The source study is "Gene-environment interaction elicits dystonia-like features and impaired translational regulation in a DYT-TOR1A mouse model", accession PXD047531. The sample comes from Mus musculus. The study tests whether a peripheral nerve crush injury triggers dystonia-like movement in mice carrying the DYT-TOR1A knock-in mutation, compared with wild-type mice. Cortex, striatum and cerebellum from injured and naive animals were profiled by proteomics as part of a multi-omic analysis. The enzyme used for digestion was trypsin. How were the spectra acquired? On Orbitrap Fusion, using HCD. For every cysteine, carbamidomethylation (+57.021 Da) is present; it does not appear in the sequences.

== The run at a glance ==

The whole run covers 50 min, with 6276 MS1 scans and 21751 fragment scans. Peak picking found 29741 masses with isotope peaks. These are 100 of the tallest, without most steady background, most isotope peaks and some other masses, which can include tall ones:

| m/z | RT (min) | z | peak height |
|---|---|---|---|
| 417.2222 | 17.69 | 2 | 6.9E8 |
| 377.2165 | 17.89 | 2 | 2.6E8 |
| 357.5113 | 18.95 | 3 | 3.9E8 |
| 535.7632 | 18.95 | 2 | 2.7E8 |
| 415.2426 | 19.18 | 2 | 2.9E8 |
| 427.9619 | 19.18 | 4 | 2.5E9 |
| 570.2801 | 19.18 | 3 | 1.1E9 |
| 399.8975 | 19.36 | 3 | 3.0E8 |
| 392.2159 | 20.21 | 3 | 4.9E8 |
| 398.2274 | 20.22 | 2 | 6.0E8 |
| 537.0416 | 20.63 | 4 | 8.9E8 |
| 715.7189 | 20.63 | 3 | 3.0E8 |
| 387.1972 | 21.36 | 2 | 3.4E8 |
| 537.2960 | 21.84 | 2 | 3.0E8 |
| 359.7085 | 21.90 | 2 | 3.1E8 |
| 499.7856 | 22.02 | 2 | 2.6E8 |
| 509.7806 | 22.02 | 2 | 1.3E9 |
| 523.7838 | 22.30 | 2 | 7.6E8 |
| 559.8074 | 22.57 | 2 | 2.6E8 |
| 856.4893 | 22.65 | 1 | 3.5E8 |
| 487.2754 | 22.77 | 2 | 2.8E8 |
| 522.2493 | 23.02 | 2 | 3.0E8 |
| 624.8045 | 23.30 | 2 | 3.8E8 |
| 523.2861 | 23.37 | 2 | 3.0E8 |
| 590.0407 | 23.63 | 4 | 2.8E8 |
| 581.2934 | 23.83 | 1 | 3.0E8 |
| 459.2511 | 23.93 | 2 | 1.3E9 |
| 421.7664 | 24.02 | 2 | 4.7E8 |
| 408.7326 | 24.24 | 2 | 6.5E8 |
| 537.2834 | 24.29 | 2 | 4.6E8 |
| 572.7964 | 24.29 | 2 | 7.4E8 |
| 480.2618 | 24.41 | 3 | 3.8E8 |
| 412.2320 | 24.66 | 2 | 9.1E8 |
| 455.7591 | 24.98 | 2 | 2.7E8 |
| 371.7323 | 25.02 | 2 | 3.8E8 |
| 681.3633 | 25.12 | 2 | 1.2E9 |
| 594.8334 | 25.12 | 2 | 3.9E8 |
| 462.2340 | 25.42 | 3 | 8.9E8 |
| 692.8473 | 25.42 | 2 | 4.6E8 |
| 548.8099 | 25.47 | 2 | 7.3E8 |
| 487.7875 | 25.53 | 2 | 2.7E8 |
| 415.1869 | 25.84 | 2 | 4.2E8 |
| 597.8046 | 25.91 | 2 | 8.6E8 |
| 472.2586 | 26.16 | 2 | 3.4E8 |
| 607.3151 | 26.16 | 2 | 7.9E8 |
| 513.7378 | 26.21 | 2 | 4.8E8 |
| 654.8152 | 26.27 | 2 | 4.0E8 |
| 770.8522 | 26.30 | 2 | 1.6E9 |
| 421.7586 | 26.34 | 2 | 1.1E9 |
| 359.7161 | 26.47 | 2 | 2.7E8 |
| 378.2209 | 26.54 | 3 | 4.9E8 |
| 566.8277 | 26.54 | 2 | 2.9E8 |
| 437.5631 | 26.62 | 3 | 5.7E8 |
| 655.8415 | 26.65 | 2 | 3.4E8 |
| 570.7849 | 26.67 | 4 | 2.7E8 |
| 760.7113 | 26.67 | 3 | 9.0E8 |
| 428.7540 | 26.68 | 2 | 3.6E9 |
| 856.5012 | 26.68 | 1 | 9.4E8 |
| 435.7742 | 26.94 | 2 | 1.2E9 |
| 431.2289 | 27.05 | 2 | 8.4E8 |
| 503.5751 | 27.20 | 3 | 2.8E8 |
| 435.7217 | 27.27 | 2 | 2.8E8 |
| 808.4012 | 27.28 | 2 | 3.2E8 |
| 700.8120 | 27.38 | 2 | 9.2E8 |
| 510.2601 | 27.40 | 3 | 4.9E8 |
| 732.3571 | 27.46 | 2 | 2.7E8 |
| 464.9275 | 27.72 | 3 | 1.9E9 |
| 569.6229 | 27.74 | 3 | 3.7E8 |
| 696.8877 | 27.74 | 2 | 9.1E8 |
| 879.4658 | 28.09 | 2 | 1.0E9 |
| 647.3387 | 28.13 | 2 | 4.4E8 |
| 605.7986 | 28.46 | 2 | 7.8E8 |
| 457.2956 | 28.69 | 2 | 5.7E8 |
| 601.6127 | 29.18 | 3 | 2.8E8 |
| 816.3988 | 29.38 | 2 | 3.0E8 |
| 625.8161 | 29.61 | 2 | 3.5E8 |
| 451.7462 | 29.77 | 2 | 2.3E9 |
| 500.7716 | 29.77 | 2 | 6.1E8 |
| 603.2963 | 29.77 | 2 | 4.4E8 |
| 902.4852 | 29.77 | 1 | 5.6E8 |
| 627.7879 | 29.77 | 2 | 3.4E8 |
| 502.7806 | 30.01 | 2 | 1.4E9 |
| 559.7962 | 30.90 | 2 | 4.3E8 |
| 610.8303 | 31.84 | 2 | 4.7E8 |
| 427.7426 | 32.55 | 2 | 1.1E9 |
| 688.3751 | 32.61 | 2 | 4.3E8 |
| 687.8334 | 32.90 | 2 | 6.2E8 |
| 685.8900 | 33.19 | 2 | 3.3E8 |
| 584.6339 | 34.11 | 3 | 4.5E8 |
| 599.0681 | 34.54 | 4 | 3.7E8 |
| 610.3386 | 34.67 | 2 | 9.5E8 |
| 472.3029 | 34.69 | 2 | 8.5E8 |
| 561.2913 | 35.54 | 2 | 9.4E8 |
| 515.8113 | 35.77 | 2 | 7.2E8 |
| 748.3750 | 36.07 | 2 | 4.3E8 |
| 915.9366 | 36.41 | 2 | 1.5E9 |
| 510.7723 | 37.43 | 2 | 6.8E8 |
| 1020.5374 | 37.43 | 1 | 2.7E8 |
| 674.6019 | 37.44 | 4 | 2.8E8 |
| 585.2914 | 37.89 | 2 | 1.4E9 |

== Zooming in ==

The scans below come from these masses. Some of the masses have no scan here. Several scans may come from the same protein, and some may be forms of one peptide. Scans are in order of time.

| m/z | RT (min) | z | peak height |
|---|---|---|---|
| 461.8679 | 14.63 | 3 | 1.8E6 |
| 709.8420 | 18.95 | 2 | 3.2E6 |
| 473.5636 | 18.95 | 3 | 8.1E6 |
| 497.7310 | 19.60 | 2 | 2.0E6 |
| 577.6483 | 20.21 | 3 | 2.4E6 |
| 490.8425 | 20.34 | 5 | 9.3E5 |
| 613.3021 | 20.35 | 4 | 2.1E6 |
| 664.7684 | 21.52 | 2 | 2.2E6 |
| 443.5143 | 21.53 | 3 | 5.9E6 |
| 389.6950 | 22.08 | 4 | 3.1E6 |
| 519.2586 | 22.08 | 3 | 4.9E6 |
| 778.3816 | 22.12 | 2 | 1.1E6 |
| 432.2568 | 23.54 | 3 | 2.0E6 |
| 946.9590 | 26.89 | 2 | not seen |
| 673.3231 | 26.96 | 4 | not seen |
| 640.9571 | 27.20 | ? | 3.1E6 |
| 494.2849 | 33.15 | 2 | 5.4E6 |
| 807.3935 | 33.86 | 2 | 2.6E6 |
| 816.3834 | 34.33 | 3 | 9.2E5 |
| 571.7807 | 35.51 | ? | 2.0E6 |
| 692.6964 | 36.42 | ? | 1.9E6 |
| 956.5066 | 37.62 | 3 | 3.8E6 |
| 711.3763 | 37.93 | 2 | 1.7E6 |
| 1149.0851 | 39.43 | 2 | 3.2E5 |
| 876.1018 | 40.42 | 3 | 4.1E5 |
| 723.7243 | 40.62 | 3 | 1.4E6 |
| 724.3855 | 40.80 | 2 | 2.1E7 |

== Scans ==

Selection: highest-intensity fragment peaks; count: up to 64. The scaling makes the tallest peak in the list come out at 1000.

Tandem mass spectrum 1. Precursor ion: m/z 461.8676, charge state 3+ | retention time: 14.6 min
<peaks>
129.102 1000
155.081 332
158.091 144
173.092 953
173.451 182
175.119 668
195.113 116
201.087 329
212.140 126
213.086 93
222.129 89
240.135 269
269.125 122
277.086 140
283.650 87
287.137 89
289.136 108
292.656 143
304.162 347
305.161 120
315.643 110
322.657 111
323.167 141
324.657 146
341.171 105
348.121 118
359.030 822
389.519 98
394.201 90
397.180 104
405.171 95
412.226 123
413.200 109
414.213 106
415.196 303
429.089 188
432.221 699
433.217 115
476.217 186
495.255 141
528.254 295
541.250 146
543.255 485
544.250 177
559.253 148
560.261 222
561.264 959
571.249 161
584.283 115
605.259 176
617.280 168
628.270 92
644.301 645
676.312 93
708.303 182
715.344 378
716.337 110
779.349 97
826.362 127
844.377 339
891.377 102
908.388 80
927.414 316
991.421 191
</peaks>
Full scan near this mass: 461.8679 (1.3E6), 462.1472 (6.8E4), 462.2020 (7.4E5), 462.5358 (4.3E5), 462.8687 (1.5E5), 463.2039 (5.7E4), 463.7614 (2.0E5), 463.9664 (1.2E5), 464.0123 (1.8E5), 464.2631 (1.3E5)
What each peak is: y1-NH3 158.091, a2 173.092, y1 175.119, b2 201.087, y2-NH3 287.137, y2 304.162, internal-M(ox)EA 348.121, y3-H2O 414.213, y3-NH3 415.196, y3 432.221, b4 476.217, y4-H2O 543.255, y4 561.264, b5 605.259, y5-CH4SO 644.301, y5 708.303, y6 779.349, y7-CH4SO 844.377, y7 908.388, y8-CH4SO 991.421
Interpretation: AEKM(ox)EAM(ox)EQER
Confidence: very high
Source protein: Rabphilin-3A (Rph3a, P47708)

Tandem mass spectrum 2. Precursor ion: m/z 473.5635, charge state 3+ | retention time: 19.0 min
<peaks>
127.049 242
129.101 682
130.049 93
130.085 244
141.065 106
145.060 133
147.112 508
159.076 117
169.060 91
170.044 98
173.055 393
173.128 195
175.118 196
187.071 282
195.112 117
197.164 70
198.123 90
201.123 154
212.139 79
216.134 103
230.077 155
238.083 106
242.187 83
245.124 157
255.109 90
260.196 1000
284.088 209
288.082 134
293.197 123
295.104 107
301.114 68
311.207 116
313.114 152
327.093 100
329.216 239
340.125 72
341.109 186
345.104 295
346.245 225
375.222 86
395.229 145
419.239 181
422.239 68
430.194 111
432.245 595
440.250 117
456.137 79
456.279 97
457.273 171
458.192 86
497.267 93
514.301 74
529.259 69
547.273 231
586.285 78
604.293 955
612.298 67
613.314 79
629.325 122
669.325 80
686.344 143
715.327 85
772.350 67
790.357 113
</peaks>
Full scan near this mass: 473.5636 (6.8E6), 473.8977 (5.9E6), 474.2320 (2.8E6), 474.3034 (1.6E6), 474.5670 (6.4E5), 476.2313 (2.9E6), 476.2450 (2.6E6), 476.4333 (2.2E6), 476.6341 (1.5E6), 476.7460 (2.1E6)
What each peak is: y1-H2O 129.101, y1-NH3 130.085, internal-GD-CO 145.060, y1 147.112, internal-GE-CO 159.076, internal-GE-H2O 169.060, internal-GD 173.055, internal-SI-CO 173.128, internal-GE 187.071, b2-H2O 198.123, internal-SI 201.123, b2 216.134, internal-GDG 230.077, y2-H2O 242.187, y2 260.196, internal-DGD 288.082, internal-QGD 301.114, b3-H2O 311.207, b3 329.216, internal-GDGD 345.104, y3 375.222, y4 432.245, b4-NH3 440.250, b4 457.273, b5-NH3 497.267, b5 514.301, y5-H2O 529.259, y5 547.273, y6-H2O 586.285, y6 604.293, b6-NH3 612.298, b6 629.325, b7-NH3 669.325, b7 686.344, y7-H2O 715.327, y8-H2O 772.350, y8 790.357
Interpretation: KSIQGDGEGDGDLK
Confidence: very high
Source protein: Beta-soluble NSF attachment protein (Napb, P28663)

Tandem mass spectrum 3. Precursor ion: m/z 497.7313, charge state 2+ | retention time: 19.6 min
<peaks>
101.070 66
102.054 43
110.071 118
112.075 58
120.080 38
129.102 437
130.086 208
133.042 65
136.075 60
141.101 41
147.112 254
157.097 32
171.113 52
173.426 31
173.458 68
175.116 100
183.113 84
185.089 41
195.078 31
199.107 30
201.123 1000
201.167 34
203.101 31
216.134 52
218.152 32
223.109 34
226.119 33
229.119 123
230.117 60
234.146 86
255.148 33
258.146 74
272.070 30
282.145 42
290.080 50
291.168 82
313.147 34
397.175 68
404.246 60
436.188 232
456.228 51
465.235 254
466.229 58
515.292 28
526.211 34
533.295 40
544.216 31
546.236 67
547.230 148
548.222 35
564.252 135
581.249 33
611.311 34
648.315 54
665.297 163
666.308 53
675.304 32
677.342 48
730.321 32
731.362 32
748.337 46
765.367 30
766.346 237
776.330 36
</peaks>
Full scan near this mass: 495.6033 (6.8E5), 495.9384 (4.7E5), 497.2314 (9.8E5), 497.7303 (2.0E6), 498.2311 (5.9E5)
What each peak is: imm Q 101.070, imm E 102.054, y1-H2O 129.102, y1-NH3 130.086, imm C(cam) 133.042, y1 147.112, a2 201.123, b2 229.119, internal-TQ 230.117, y2-H2O 258.146, internal-CE-H2O 272.070, internal-CE 290.080, y3 436.188, y4-H2O 546.236, y4 564.252, y5 665.297, y6-H2O 748.337, y6 766.346
Interpretation: DLTTQCEK
Confidence: very high
Source protein: YjeF N-terminal domain-containing protein 3 (Yjefn3, F6W8I0)

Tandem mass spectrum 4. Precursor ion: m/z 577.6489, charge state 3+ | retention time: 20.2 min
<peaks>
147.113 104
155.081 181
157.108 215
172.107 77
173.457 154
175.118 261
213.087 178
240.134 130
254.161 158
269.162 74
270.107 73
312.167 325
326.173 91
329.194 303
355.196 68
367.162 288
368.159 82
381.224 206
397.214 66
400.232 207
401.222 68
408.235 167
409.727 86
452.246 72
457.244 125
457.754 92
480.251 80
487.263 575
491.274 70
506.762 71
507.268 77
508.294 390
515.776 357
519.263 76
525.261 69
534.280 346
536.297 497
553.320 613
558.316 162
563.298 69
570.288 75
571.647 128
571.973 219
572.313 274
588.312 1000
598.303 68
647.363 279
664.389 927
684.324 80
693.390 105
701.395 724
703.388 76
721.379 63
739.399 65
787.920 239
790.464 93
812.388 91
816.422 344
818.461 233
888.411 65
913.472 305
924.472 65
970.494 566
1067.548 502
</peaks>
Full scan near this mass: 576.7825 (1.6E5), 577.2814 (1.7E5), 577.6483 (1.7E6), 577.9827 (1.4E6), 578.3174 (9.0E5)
What each peak is: internal-PG 155.081, y1-H2O 157.108, y1 175.118, internal-PD 213.087, b2 254.161, internal-GPD 270.107, y3-NH3 312.167, internal-PDL 326.173, y3 329.194, internal-PGPD 367.162, b7(2+) 381.224, y4 400.232, b8-NH3(2+) 401.222, b4 408.235, y9(2+) 457.244, y5 487.263, b10-H2O(2+) 506.762, b10-NH3(2+) 507.268, b10(2+) 515.776, b5-NH3 519.263, y11(2+) 534.280, b5 536.297, precursor-H2O(3+) 571.647, precursor-NH3(3+) 571.973, b11(2+) 572.313, y6 588.312, b6-NH3 647.363, b6 664.389, y7 701.395, y15(2+) 739.399, y16(2+) 787.920, a8 790.464, y8 816.422, b8 818.461, y9 913.472, y10 970.494, y11 1067.548
Interpretation: RPPGQKPGPDLTSAPGR
Confidence: very high
Source protein: Rabphilin-3A (Rph3a, P47708)

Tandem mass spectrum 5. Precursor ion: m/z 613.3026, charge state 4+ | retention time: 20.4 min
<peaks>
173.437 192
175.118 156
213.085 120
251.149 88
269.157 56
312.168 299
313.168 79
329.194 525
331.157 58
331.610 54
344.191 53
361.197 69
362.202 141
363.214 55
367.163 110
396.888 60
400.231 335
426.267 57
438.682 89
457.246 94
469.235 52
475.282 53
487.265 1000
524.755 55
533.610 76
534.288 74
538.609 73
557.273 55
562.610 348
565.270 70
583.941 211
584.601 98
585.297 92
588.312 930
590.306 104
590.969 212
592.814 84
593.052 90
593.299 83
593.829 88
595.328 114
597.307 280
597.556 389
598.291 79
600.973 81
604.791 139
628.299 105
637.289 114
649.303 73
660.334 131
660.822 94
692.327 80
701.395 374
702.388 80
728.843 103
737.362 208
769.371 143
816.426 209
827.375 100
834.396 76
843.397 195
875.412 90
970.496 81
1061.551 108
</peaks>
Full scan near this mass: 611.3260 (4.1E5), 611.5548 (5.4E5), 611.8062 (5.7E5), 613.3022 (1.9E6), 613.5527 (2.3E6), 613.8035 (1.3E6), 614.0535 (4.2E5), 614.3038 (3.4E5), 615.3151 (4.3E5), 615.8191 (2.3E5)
Compared with scan 4, this peptide measures about 719.26 Da heavier. Recurring here: scan 4's y3, y4, y5, y6, y7, y8, y9(2+) and y10. Shifted by that mass, divided by the ion's charge: that scan's b10(2+) to 875.412 (b16(2+) here).
What each peak is: y1 175.118, y3-NH3 312.168, y3 329.194, internal-PGPD 367.163, y4 400.231, b7(2+) 438.682, y9(2+) 457.246, y5 487.265, b16(3+) 583.941, y6 588.312, precursor-CH4SO(4+) 597.307, precursor-CH4SO(4+) iso1 597.556, b12(2+) 692.327, y7 701.395, b14(2+) 769.371, y8 816.426, b16(2+) 875.412, y10 970.496
Interpretation: GDM(ox)EDRRPPGQKPGPDLTSAPGR
Confidence: very high
Source protein: Rabphilin-3A (Rph3a, P47708)

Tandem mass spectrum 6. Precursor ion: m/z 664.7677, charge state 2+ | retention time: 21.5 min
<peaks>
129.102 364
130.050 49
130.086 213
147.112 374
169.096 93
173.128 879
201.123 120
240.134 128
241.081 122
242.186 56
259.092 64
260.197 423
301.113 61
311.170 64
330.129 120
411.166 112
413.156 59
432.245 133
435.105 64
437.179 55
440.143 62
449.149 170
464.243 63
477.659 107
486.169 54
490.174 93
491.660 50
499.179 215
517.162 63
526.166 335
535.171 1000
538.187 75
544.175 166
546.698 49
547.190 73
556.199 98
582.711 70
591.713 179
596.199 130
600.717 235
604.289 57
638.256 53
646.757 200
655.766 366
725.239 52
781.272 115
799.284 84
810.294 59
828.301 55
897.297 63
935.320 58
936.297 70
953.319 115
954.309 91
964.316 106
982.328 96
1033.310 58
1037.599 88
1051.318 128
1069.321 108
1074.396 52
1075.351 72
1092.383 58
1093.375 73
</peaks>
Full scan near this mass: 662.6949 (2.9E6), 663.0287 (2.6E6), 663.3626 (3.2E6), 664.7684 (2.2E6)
Against scan 2, the neutral mass is about 90.15 Da lighter. The peaks in common include that scan's y1, y2, y4 and y6. Shifted by that mass: that scan's b7 to 596.199 (b6 here).
What each peak is: y1-H2O 129.102, y1-NH3 130.086, y1 147.112, a2 173.128, b2 201.123, y2-H2O 242.186, y2 260.197, b3-H2O 311.170, y4 432.245, y11-NH3(2+) 556.199, b6 596.199, y6 604.289, precursor-H2O(2+) 655.766, b7 725.239, b10-H2O 936.297, b10 954.309, b11-H2O 1051.318
Interpretation: SIQGDGEGDGDLK with a calcium ion in place of two protons (+37.947 Da); the site is not settled
Confidence: high
Source protein: Beta-soluble NSF attachment protein (Napb, P28663)

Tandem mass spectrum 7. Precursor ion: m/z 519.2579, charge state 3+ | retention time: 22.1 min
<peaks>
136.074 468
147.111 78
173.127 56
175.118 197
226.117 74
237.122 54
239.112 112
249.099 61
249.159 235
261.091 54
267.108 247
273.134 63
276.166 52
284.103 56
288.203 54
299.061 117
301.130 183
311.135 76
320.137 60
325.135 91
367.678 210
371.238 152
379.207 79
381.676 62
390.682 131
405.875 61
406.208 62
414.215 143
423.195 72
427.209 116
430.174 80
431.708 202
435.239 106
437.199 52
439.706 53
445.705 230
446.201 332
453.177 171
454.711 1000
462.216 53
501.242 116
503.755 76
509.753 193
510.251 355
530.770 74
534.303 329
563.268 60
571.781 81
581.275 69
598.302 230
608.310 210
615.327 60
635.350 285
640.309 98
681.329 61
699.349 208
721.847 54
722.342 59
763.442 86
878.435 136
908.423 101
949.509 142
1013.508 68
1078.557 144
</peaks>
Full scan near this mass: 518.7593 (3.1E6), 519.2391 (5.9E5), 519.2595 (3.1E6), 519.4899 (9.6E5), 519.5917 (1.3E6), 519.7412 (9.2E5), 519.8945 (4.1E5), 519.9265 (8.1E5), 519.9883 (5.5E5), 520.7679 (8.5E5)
What each peak is: imm Y 136.074, y1 175.118, a2 249.159, y2 288.203, y3-CH4SO 371.238, b3 414.215, y10(3+) 427.209, internal-YHE 430.174, y3 435.239, y4-CH4SO 534.303, y9-NH3(2+) 563.268, y9(2+) 571.781, y4-NH3 581.275, y4 598.302, y10-CH4SO(2+) 608.310, y5-CH4SO 635.350, y10(2+) 640.309, y5 699.349, y11(2+) 721.847, y6-CH4SO 763.442, y8-CH4SO 949.509, y8 1013.508, y9-CH4SO 1078.557
Interpretation: LYHEADKTYM(ox)LR
Confidence: very high
Source protein: TIP41-like protein (Tiprl, Q8BH58)

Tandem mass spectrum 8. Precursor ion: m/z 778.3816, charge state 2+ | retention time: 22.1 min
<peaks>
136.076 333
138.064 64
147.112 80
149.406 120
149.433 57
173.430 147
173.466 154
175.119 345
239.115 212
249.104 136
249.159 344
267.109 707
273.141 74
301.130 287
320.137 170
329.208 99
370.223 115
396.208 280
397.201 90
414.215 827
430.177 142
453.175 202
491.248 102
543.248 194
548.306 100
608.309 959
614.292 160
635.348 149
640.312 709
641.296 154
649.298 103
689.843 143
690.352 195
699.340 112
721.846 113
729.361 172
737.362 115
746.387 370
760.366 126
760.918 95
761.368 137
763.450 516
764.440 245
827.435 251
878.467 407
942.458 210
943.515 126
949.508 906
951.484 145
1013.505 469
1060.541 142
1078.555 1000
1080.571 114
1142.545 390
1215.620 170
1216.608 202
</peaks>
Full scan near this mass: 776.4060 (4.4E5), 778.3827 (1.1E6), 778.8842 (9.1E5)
The same neutral mass as scan 7, in a different charge state and at about the same time. Shared peaks include that scan's b3, y1, y5, y8, y10(2+) and y11(2+).
What each peak is: imm Y 136.076, y1 175.119, a2 249.159, b3-H2O 396.208, b3 414.215, b4 543.248, y10-CH4SO(2+) 608.309, b5 614.292, y5-CH4SO 635.348, y10(2+) 640.312, y11-CH4SO(2+) 689.843, y5 699.340, y11(2+) 721.846, y6 827.435, y7-CH4SO 878.467, y7 942.458, y8-CH4SO 949.508, y8 1013.505, y9-CH4SO 1078.555, y9 1142.545
Interpretation: LYHEADKTYM(ox)LR
Confidence: very high
Source protein: TIP41-like protein (Tiprl, Q8BH58)

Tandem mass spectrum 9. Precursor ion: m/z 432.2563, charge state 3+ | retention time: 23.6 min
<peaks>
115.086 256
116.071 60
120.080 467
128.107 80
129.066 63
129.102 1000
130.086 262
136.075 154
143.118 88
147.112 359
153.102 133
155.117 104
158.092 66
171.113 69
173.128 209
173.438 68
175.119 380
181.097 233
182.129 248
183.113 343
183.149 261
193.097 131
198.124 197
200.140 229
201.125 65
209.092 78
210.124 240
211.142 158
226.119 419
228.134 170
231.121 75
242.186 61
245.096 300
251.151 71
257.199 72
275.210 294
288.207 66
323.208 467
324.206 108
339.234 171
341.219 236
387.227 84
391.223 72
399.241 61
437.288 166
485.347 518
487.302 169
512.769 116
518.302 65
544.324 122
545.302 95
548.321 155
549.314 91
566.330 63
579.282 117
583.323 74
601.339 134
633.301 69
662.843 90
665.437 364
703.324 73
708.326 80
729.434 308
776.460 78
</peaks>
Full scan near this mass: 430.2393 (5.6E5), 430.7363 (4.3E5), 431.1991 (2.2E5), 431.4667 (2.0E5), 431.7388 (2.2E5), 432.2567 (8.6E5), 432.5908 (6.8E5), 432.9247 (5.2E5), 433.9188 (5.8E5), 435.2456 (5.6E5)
What each peak is: y1-H2O 129.102, y1-NH3 130.086, y1 147.112, a2 200.140, b2-H2O 210.124, b2 228.134, y2-H2O 257.199, y2 275.210, b3-H2O 323.208, b3 341.219, y4 485.347, b5-H2O 548.321, b5 566.330, y6-CH4SO 665.437, y6 729.434
Interpretation: QVLPQPM(ox)PIKK
Confidence: very high
Source protein: Rabphilin-3A (Rph3a, P47708)

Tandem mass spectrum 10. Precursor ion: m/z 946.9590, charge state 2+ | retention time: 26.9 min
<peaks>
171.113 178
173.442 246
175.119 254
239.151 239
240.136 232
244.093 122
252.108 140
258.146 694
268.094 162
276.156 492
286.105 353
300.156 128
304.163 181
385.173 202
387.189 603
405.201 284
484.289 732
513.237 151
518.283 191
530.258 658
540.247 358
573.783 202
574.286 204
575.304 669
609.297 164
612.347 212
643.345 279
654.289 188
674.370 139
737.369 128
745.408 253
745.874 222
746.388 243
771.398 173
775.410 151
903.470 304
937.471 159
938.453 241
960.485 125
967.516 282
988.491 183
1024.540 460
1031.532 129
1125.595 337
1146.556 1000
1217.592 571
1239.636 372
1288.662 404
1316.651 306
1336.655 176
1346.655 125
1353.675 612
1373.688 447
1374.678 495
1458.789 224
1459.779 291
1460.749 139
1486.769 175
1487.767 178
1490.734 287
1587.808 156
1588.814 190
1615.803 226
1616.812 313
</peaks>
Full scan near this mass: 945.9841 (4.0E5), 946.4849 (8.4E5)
What each peak is: y1 175.119, b3-H2O 286.105, y2 304.163, b4-H2O 385.173, y4-NH3 513.237, y4 530.258, b5 540.247, y5 643.345, b6 654.289, y13-NH3(2+) 737.369, y13(2+) 745.874, y6 771.398, precursor-NH3(2+) 938.453, y8 967.516, y9 1024.540, y10 1125.595, y11 1239.636, y12-NH3 1336.655, b13-NH3 1346.655, y12 1353.675, y13 1490.734
Interpretation: (ac)-SSSVHNNTGPVQLPEER
Confidence: very high
Source protein: YjeF N-terminal domain-containing protein 3 (Yjefn3, F6W8I0)
Probable second peptide in the scan: VRIDQYQGADAVGLEEK, 2+, precursor 945.98. Ions: y2 276.156, y3 405.201, b4 484.289, y4 518.283, y5 575.304, b5 612.347, y6 674.370, y7 745.408, b6 775.410, b7 903.470, y10 988.491, b9 1031.532, b10 1146.556, b11 1217.592, b13 1373.688, b14 1486.769, b15 1615.803

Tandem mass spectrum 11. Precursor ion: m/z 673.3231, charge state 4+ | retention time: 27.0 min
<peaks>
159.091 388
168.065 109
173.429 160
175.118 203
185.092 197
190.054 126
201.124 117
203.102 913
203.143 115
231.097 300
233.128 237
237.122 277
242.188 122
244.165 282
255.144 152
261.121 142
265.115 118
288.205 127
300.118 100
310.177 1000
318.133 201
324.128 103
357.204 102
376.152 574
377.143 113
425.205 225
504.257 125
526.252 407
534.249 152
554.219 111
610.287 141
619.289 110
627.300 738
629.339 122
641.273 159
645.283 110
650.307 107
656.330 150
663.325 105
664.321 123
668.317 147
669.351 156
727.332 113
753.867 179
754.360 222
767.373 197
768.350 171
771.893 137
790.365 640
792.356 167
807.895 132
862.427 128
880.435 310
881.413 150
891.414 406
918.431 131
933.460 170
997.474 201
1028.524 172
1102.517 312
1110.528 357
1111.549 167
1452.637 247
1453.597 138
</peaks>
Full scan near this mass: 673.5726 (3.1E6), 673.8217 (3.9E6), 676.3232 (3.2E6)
What each peak is: imm W 159.091, a2 203.102, b2 231.097, internal-IK 242.188, internal-TTD-H2O 300.118, y2 310.177, internal-TTD 318.133, internal-GEH 324.128, internal-PYD 376.152, y3 425.205, y4 526.252, b5 554.219, y5 627.300, y6 790.365, y7 891.414, y11 1452.637
Interpretation: TEGEHSKEVIKPYDWTYTTDYK
Confidence: very high
Source protein: TIP41-like protein (Tiprl, Q8BH58)

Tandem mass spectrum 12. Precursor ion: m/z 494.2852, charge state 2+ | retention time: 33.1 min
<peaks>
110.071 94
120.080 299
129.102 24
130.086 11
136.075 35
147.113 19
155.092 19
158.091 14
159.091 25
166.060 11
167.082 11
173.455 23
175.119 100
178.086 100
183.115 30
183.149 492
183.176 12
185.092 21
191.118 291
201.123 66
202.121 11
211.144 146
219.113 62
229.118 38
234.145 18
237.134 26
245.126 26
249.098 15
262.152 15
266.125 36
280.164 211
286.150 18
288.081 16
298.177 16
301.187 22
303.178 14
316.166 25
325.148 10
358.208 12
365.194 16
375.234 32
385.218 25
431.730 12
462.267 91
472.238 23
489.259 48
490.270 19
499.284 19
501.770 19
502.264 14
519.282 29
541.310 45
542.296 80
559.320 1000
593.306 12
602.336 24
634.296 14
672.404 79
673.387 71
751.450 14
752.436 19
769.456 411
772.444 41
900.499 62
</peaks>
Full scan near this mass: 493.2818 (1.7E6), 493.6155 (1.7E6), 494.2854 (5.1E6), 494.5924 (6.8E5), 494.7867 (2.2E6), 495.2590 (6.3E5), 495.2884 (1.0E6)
What each peak is: imm F 120.080, y1-NH3 158.091, internal-PS-H2O 167.082, y1 175.119, internal-SL-H2O 183.115, internal-PL-CO 183.149, internal-PS 185.092, a2 191.118, internal-SL 201.123, internal-PL 211.144, b2 219.113, y2-NH3 245.126, y2 262.152, y5(2+) 280.164, internal-LPS 298.177, b3 316.166, y3-NH3 358.208, y3 375.234, y4 462.267, y5-H2O 541.310, y5-NH3 542.296, y5 559.320, y6 672.404, y7-H2O 751.450, y7-NH3 752.436, y7 769.456
Interpretation: AFPLPSLSR
Confidence: very high
Source protein: YjeF N-terminal domain-containing protein 3 (Yjefn3, F6W8I0)

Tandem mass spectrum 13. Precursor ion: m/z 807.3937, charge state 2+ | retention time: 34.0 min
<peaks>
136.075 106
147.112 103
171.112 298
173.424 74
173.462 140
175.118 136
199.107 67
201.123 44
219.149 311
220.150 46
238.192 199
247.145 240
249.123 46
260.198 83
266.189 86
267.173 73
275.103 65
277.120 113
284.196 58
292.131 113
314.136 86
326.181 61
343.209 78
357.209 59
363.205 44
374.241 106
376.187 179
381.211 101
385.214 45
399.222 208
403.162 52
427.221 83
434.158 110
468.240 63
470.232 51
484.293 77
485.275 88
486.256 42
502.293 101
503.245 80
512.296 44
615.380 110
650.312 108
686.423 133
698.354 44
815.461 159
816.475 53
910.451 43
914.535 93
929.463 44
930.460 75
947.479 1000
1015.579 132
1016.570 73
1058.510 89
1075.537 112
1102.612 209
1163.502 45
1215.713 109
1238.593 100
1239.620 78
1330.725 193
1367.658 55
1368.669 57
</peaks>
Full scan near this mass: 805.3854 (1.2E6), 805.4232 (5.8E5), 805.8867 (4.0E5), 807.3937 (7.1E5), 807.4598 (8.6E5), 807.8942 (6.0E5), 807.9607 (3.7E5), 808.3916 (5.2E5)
What each peak is: imm Y 136.075, y1 175.118, a2 219.149, a2 iso1 220.150, b2 247.145, y3-NH3 326.181, y3 343.209, b3 376.187, y4 503.245, y5 650.312, y8-H2O 929.463, y8-NH3 930.460, y8 947.479, y9-NH3 1058.510, y9 1075.537, y10 1238.593, y11 1367.658, y11 iso1 1368.669
Interpretation: VFEYQPSIFCPAR
Confidence: very high
Source protein: YjeF N-terminal domain-containing protein 3 (Yjefn3, F6W8I0)

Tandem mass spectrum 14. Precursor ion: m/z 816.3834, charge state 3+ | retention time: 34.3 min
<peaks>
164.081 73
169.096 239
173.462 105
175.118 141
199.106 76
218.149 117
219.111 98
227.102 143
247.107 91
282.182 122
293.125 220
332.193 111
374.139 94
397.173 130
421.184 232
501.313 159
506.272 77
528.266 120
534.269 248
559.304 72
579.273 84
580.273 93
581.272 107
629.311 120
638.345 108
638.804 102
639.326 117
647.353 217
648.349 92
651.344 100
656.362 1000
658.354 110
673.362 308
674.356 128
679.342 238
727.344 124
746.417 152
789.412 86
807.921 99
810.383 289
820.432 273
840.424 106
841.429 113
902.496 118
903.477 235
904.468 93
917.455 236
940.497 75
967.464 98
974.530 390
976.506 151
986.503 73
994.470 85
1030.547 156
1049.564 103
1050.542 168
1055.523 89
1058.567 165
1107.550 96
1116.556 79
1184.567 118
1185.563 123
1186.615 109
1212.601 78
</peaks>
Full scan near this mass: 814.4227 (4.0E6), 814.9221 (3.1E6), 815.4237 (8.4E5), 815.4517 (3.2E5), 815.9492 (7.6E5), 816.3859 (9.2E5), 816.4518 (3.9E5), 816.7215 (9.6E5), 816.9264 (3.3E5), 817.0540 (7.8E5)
What each peak is: y1 175.118, y4 501.313, a6 651.344, y6 673.362, b6 679.342, y12(2+) 727.344, b7 810.383, y7 820.432, y8 967.464, b9 994.470, b10 1107.550
Interpretation: LADELHMPSLPEM(ox)M(ox)FGDNVLR
Confidence: high
Source protein: TIP41-like protein (Tiprl, Q8BH58)

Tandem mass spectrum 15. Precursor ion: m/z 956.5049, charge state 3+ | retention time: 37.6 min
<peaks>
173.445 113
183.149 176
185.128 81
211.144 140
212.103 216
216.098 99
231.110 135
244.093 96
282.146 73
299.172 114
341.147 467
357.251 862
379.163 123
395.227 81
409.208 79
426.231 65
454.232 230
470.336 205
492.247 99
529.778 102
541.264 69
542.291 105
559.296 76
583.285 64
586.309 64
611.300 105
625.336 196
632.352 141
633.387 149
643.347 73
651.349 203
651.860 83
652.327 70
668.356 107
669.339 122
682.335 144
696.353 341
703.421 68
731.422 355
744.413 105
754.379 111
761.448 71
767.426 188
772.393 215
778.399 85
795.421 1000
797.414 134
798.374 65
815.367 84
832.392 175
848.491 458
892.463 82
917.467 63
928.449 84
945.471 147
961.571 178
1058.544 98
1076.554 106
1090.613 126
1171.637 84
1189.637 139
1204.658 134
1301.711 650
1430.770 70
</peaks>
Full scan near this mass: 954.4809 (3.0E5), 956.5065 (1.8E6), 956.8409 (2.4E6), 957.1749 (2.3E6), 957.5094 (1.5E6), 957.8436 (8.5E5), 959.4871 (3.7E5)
What each peak is: internal-LP-CO 183.149, b2 185.128, internal-LP 211.144, internal-PN 212.103, internal-SQ 216.098, internal-NE 244.093, b3-NH3 282.146, b3 299.172, internal-EPN 341.147, y3 357.251, internal-SQY 379.163, b4-NH3 395.227, internal-PNEI 454.232, y4 470.336, internal-ISQY 492.247, b10-H2O(2+) 529.778, internal-PNEIS 541.264, b5 559.296, b11-H2O(2+) 586.309, b6-CH4SO 632.352, y5 633.387, internal-PPSLFT 643.347, y11(2+) 651.349, a6 668.356, b6 696.353, b7-CH4SO 731.422, y6 761.448, a7 767.426, b7-NH3 778.399, b7 795.421, y7 848.491, b8 892.463, b17-NH3(2+) 945.471, y8 961.571, b10-H2O 1058.544, b10 1076.554, y9 1090.613, b11-H2O 1171.637, b11 1189.637, y10 1204.658, y11 1301.711, y12 1430.770
Interpretation: IANLM(ox)HVPPSLFTEPNEISQYLPIK
Confidence: very high
Source protein: TIP41-like protein (Tiprl, Q8BH58)

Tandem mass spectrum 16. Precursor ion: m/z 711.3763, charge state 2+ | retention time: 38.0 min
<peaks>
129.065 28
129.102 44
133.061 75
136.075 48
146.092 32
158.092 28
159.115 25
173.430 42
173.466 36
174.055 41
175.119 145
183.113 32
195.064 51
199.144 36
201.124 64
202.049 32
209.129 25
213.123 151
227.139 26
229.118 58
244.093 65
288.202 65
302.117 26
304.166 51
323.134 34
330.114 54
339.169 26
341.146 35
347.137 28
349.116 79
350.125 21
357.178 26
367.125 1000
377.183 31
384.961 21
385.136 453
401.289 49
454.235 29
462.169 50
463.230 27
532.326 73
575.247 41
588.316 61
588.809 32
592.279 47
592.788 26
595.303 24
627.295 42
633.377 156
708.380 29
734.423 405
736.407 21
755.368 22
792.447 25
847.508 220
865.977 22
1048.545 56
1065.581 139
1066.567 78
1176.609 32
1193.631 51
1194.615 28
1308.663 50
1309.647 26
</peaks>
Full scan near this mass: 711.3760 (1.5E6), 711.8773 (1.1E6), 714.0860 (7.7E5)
What each peak is: y1-NH3 158.092, y1 175.119, a2 201.124, b2 229.118, y2 288.202, b3-H2O 339.169, b3 357.178, y3 401.289, y4 532.326, b4 575.247, y9-H2O(2+) 588.316, y9-NH3(2+) 588.809, y5 633.377, y6 734.423, y7 847.508, y8-NH3 1048.545, y8 1065.581, y9-NH3 1176.609, y9 1193.631, y10 1308.663
Interpretation: LDQW(diox)LTTMLLR
Confidence: high
Source protein: Beta-soluble NSF attachment protein (Napb, P28663) (or a close relative)

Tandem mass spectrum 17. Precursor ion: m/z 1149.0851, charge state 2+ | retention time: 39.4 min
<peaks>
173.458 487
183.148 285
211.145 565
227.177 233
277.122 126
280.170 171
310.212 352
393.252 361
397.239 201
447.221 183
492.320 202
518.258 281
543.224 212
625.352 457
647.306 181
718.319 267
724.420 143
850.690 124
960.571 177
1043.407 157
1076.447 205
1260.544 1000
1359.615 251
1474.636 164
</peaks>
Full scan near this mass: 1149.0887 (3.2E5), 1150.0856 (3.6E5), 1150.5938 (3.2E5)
What each peak is: internal-PLV 310.212, b4-H2O 393.252, y5 447.221, y6 518.258, internal-PLVSLD 625.352, y7 647.306, y11 1076.447, y13 1260.544, y14 1359.615, y15 1474.636
Interpretation: LSIPLVSLDVPSGWDAEAGGDAK
Confidence: high
Source protein: YjeF N-terminal domain-containing protein 3 (Yjefn3, F6W8I0)

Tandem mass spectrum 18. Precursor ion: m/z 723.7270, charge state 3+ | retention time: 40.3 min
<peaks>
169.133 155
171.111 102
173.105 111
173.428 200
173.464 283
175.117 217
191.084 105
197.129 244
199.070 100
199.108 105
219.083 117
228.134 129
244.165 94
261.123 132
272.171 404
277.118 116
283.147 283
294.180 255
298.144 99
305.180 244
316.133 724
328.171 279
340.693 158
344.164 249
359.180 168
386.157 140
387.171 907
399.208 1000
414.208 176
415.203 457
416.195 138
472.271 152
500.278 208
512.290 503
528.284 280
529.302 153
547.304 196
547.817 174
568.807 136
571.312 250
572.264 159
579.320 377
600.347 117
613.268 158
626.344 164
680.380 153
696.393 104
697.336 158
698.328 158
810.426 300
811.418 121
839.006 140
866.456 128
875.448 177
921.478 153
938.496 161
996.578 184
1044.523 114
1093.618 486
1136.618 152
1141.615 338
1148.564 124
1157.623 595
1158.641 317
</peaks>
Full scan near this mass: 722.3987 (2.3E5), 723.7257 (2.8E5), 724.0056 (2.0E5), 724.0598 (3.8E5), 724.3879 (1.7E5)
What each peak is: -
Interpretation: none found

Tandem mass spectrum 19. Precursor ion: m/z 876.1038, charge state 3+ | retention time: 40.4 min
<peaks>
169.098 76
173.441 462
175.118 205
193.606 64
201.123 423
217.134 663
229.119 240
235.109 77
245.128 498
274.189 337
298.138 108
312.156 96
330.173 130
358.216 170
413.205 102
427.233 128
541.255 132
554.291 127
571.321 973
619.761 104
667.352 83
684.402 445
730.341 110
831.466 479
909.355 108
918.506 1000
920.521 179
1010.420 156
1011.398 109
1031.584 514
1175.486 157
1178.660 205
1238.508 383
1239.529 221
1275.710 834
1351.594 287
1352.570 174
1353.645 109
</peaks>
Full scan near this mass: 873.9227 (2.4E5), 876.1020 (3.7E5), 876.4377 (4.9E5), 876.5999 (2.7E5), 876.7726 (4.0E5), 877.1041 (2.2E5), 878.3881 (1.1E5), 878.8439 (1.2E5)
What each peak is: internal-PA 169.098, y1 175.118, y3-NH3(2+) 193.606, a2 201.123, internal-PF-CO 217.134, b2 229.119, internal-SF 235.109, internal-PF 245.128, y2 274.189, internal-PAE 298.138, b3-H2O 312.156, internal-IPF 358.216, b4-H2O 413.205, b5-H2O 541.255, y5-NH3 554.291, y5 571.321, b10(2+) 619.761, y6 684.402, y7 831.466, y8 918.506, y9 1031.584, y10 1178.660, b10 1238.508, y11 1275.710, b11 1351.594
Interpretation: DLTTQCEKM(ox)DIPFLSFLPAEVR
Confidence: very high
Source protein: YjeF N-terminal domain-containing protein 3 (Yjefn3, F6W8I0)

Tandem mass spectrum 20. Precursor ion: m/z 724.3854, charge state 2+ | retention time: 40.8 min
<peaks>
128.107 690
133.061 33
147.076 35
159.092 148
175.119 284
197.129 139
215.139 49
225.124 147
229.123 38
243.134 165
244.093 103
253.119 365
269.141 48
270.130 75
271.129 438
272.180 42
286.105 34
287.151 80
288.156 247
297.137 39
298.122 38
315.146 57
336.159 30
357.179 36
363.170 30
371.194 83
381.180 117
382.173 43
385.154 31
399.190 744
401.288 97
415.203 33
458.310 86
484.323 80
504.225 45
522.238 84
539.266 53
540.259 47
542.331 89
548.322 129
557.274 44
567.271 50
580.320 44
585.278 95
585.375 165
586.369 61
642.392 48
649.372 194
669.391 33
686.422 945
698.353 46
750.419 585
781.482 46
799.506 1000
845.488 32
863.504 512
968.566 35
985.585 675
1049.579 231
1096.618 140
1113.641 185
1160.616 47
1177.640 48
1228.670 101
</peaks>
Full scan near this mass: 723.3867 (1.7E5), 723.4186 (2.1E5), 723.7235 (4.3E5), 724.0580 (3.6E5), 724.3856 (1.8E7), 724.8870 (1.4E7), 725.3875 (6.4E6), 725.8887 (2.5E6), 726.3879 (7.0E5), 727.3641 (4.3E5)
What each peak is: a1 128.107, imm W 159.092, y1 175.119, internal-LT-H2O 197.129, internal-LT 215.139, a2 243.134, internal-DQ 244.093, b2-H2O 253.119, b2 271.129, internal-QW-CO 287.151, internal-QW 315.146, a3 371.194, b3-H2O 381.180, b3 399.190, y3 401.288, y4-CH4SO 484.323, y4 548.322, y9-H2O(2+) 580.320, y5-CH4SO 585.375, y5 649.372, y6-CH4SO 686.422, b5 698.353, y6 750.419, y7-CH4SO 799.506, y7-H2O 845.488, y7 863.504, y8-CH4SO 985.585, y8 1049.579, y9-CH4SO 1113.641, y9-NH3 1160.616, y9 1177.640, y10-CH4SO 1228.670
Interpretation: (ac)-LDQWLTTM(ox)LLR
Confidence: moderate
Source protein: Beta-soluble NSF attachment protein (Napb, P28663) (or a close relative), if the peptide is right

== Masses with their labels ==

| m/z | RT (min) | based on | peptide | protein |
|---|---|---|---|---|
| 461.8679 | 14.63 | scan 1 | AEKM(ox)EAM(ox)EQER | Rph3a |
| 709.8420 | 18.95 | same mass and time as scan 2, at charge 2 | KSIQGDGEGDGDLK | Napb |
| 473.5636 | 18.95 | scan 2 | KSIQGDGEGDGDLK | Napb |
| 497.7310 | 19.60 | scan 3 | DLTTQCEK | Yjefn3 |
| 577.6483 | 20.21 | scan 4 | RPPGQKPGPDLTSAPGR | Rph3a |
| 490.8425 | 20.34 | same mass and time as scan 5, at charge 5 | GDM(ox)EDRRPPGQKPGPDLTSAPGR | Rph3a |
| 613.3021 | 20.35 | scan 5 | GDM(ox)EDRRPPGQKPGPDLTSAPGR | Rph3a |
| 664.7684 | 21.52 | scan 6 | SIQGDGEGDGDLK with a calcium ion in place of two protons (+37.947 Da); the site is not settled | Napb |
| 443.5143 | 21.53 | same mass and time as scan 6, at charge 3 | SIQGDGEGDGDLK with a calcium ion in place of two protons (+37.947 Da); the site is not settled | Napb |
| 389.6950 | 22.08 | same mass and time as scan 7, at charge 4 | LYHEADKTYM(ox)LR | Tiprl |
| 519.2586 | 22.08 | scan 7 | LYHEADKTYM(ox)LR | Tiprl |
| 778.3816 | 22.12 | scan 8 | LYHEADKTYM(ox)LR | Tiprl |
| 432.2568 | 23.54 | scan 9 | QVLPQPM(ox)PIKK | Rph3a |
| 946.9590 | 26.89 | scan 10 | (ac)-SSSVHNNTGPVQLPEER | Yjefn3 |
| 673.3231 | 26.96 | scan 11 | TEGEHSKEVIKPYDWTYTTDYK | Tiprl |
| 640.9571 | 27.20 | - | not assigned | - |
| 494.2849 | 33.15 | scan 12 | AFPLPSLSR | Yjefn3 |
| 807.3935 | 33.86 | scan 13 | VFEYQPSIFCPAR | Yjefn3 |
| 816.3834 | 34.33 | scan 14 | LADELHMPSLPEM(ox)M(ox)FGDNVLR | Tiprl |
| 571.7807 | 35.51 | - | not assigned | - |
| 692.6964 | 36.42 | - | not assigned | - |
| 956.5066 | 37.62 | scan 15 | IANLM(ox)HVPPSLFTEPNEISQYLPIK | Tiprl |
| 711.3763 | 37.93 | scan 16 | LDQW(diox)LTTMLLR | Napb (or a close relative) |
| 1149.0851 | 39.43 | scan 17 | LSIPLVSLDVPSGWDAEAGGDAK | Yjefn3 |
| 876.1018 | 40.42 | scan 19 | DLTTQCEKM(ox)DIPFLSFLPAEVR | Yjefn3 |
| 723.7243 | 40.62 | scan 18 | not assigned | - |
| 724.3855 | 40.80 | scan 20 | (ac)-LDQWLTTM(ox)LLR (uncertain) | Napb (or a close relative), if the peptide is right |

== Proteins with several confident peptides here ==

- Scans 1, 4, 5 and 9: 4 peptides of Rabphilin-3A (Rph3a, P47708). These scans cover residues 61-71, 161-171 and 201-223 of its 681 residues.
- Scans 2, 6 and 16: 3 peptides of Beta-soluble NSF attachment protein (Napb, P28663). These scans cover residues 272-282 and 285-298 of its 298 residues. 1 of the peptides could also come from a close relative. Scan 20 may belong here too.
- Scans 3, 10, 12, 13, 17 and 19: 6 peptides of YjeF N-terminal domain-containing protein 3 (Yjefn3, F6W8I0). These scans cover residues 2-18, 59-67, 94-106, 114-135 and 172-194 of its 251 residues.
- Scans 7, 8, 11, 14 and 15: 4 peptides of TIP41-like protein (Tiprl, Q8BH58). These scans cover residues 36-56, 96-117, 201-212 and 221-245 of its 271 residues.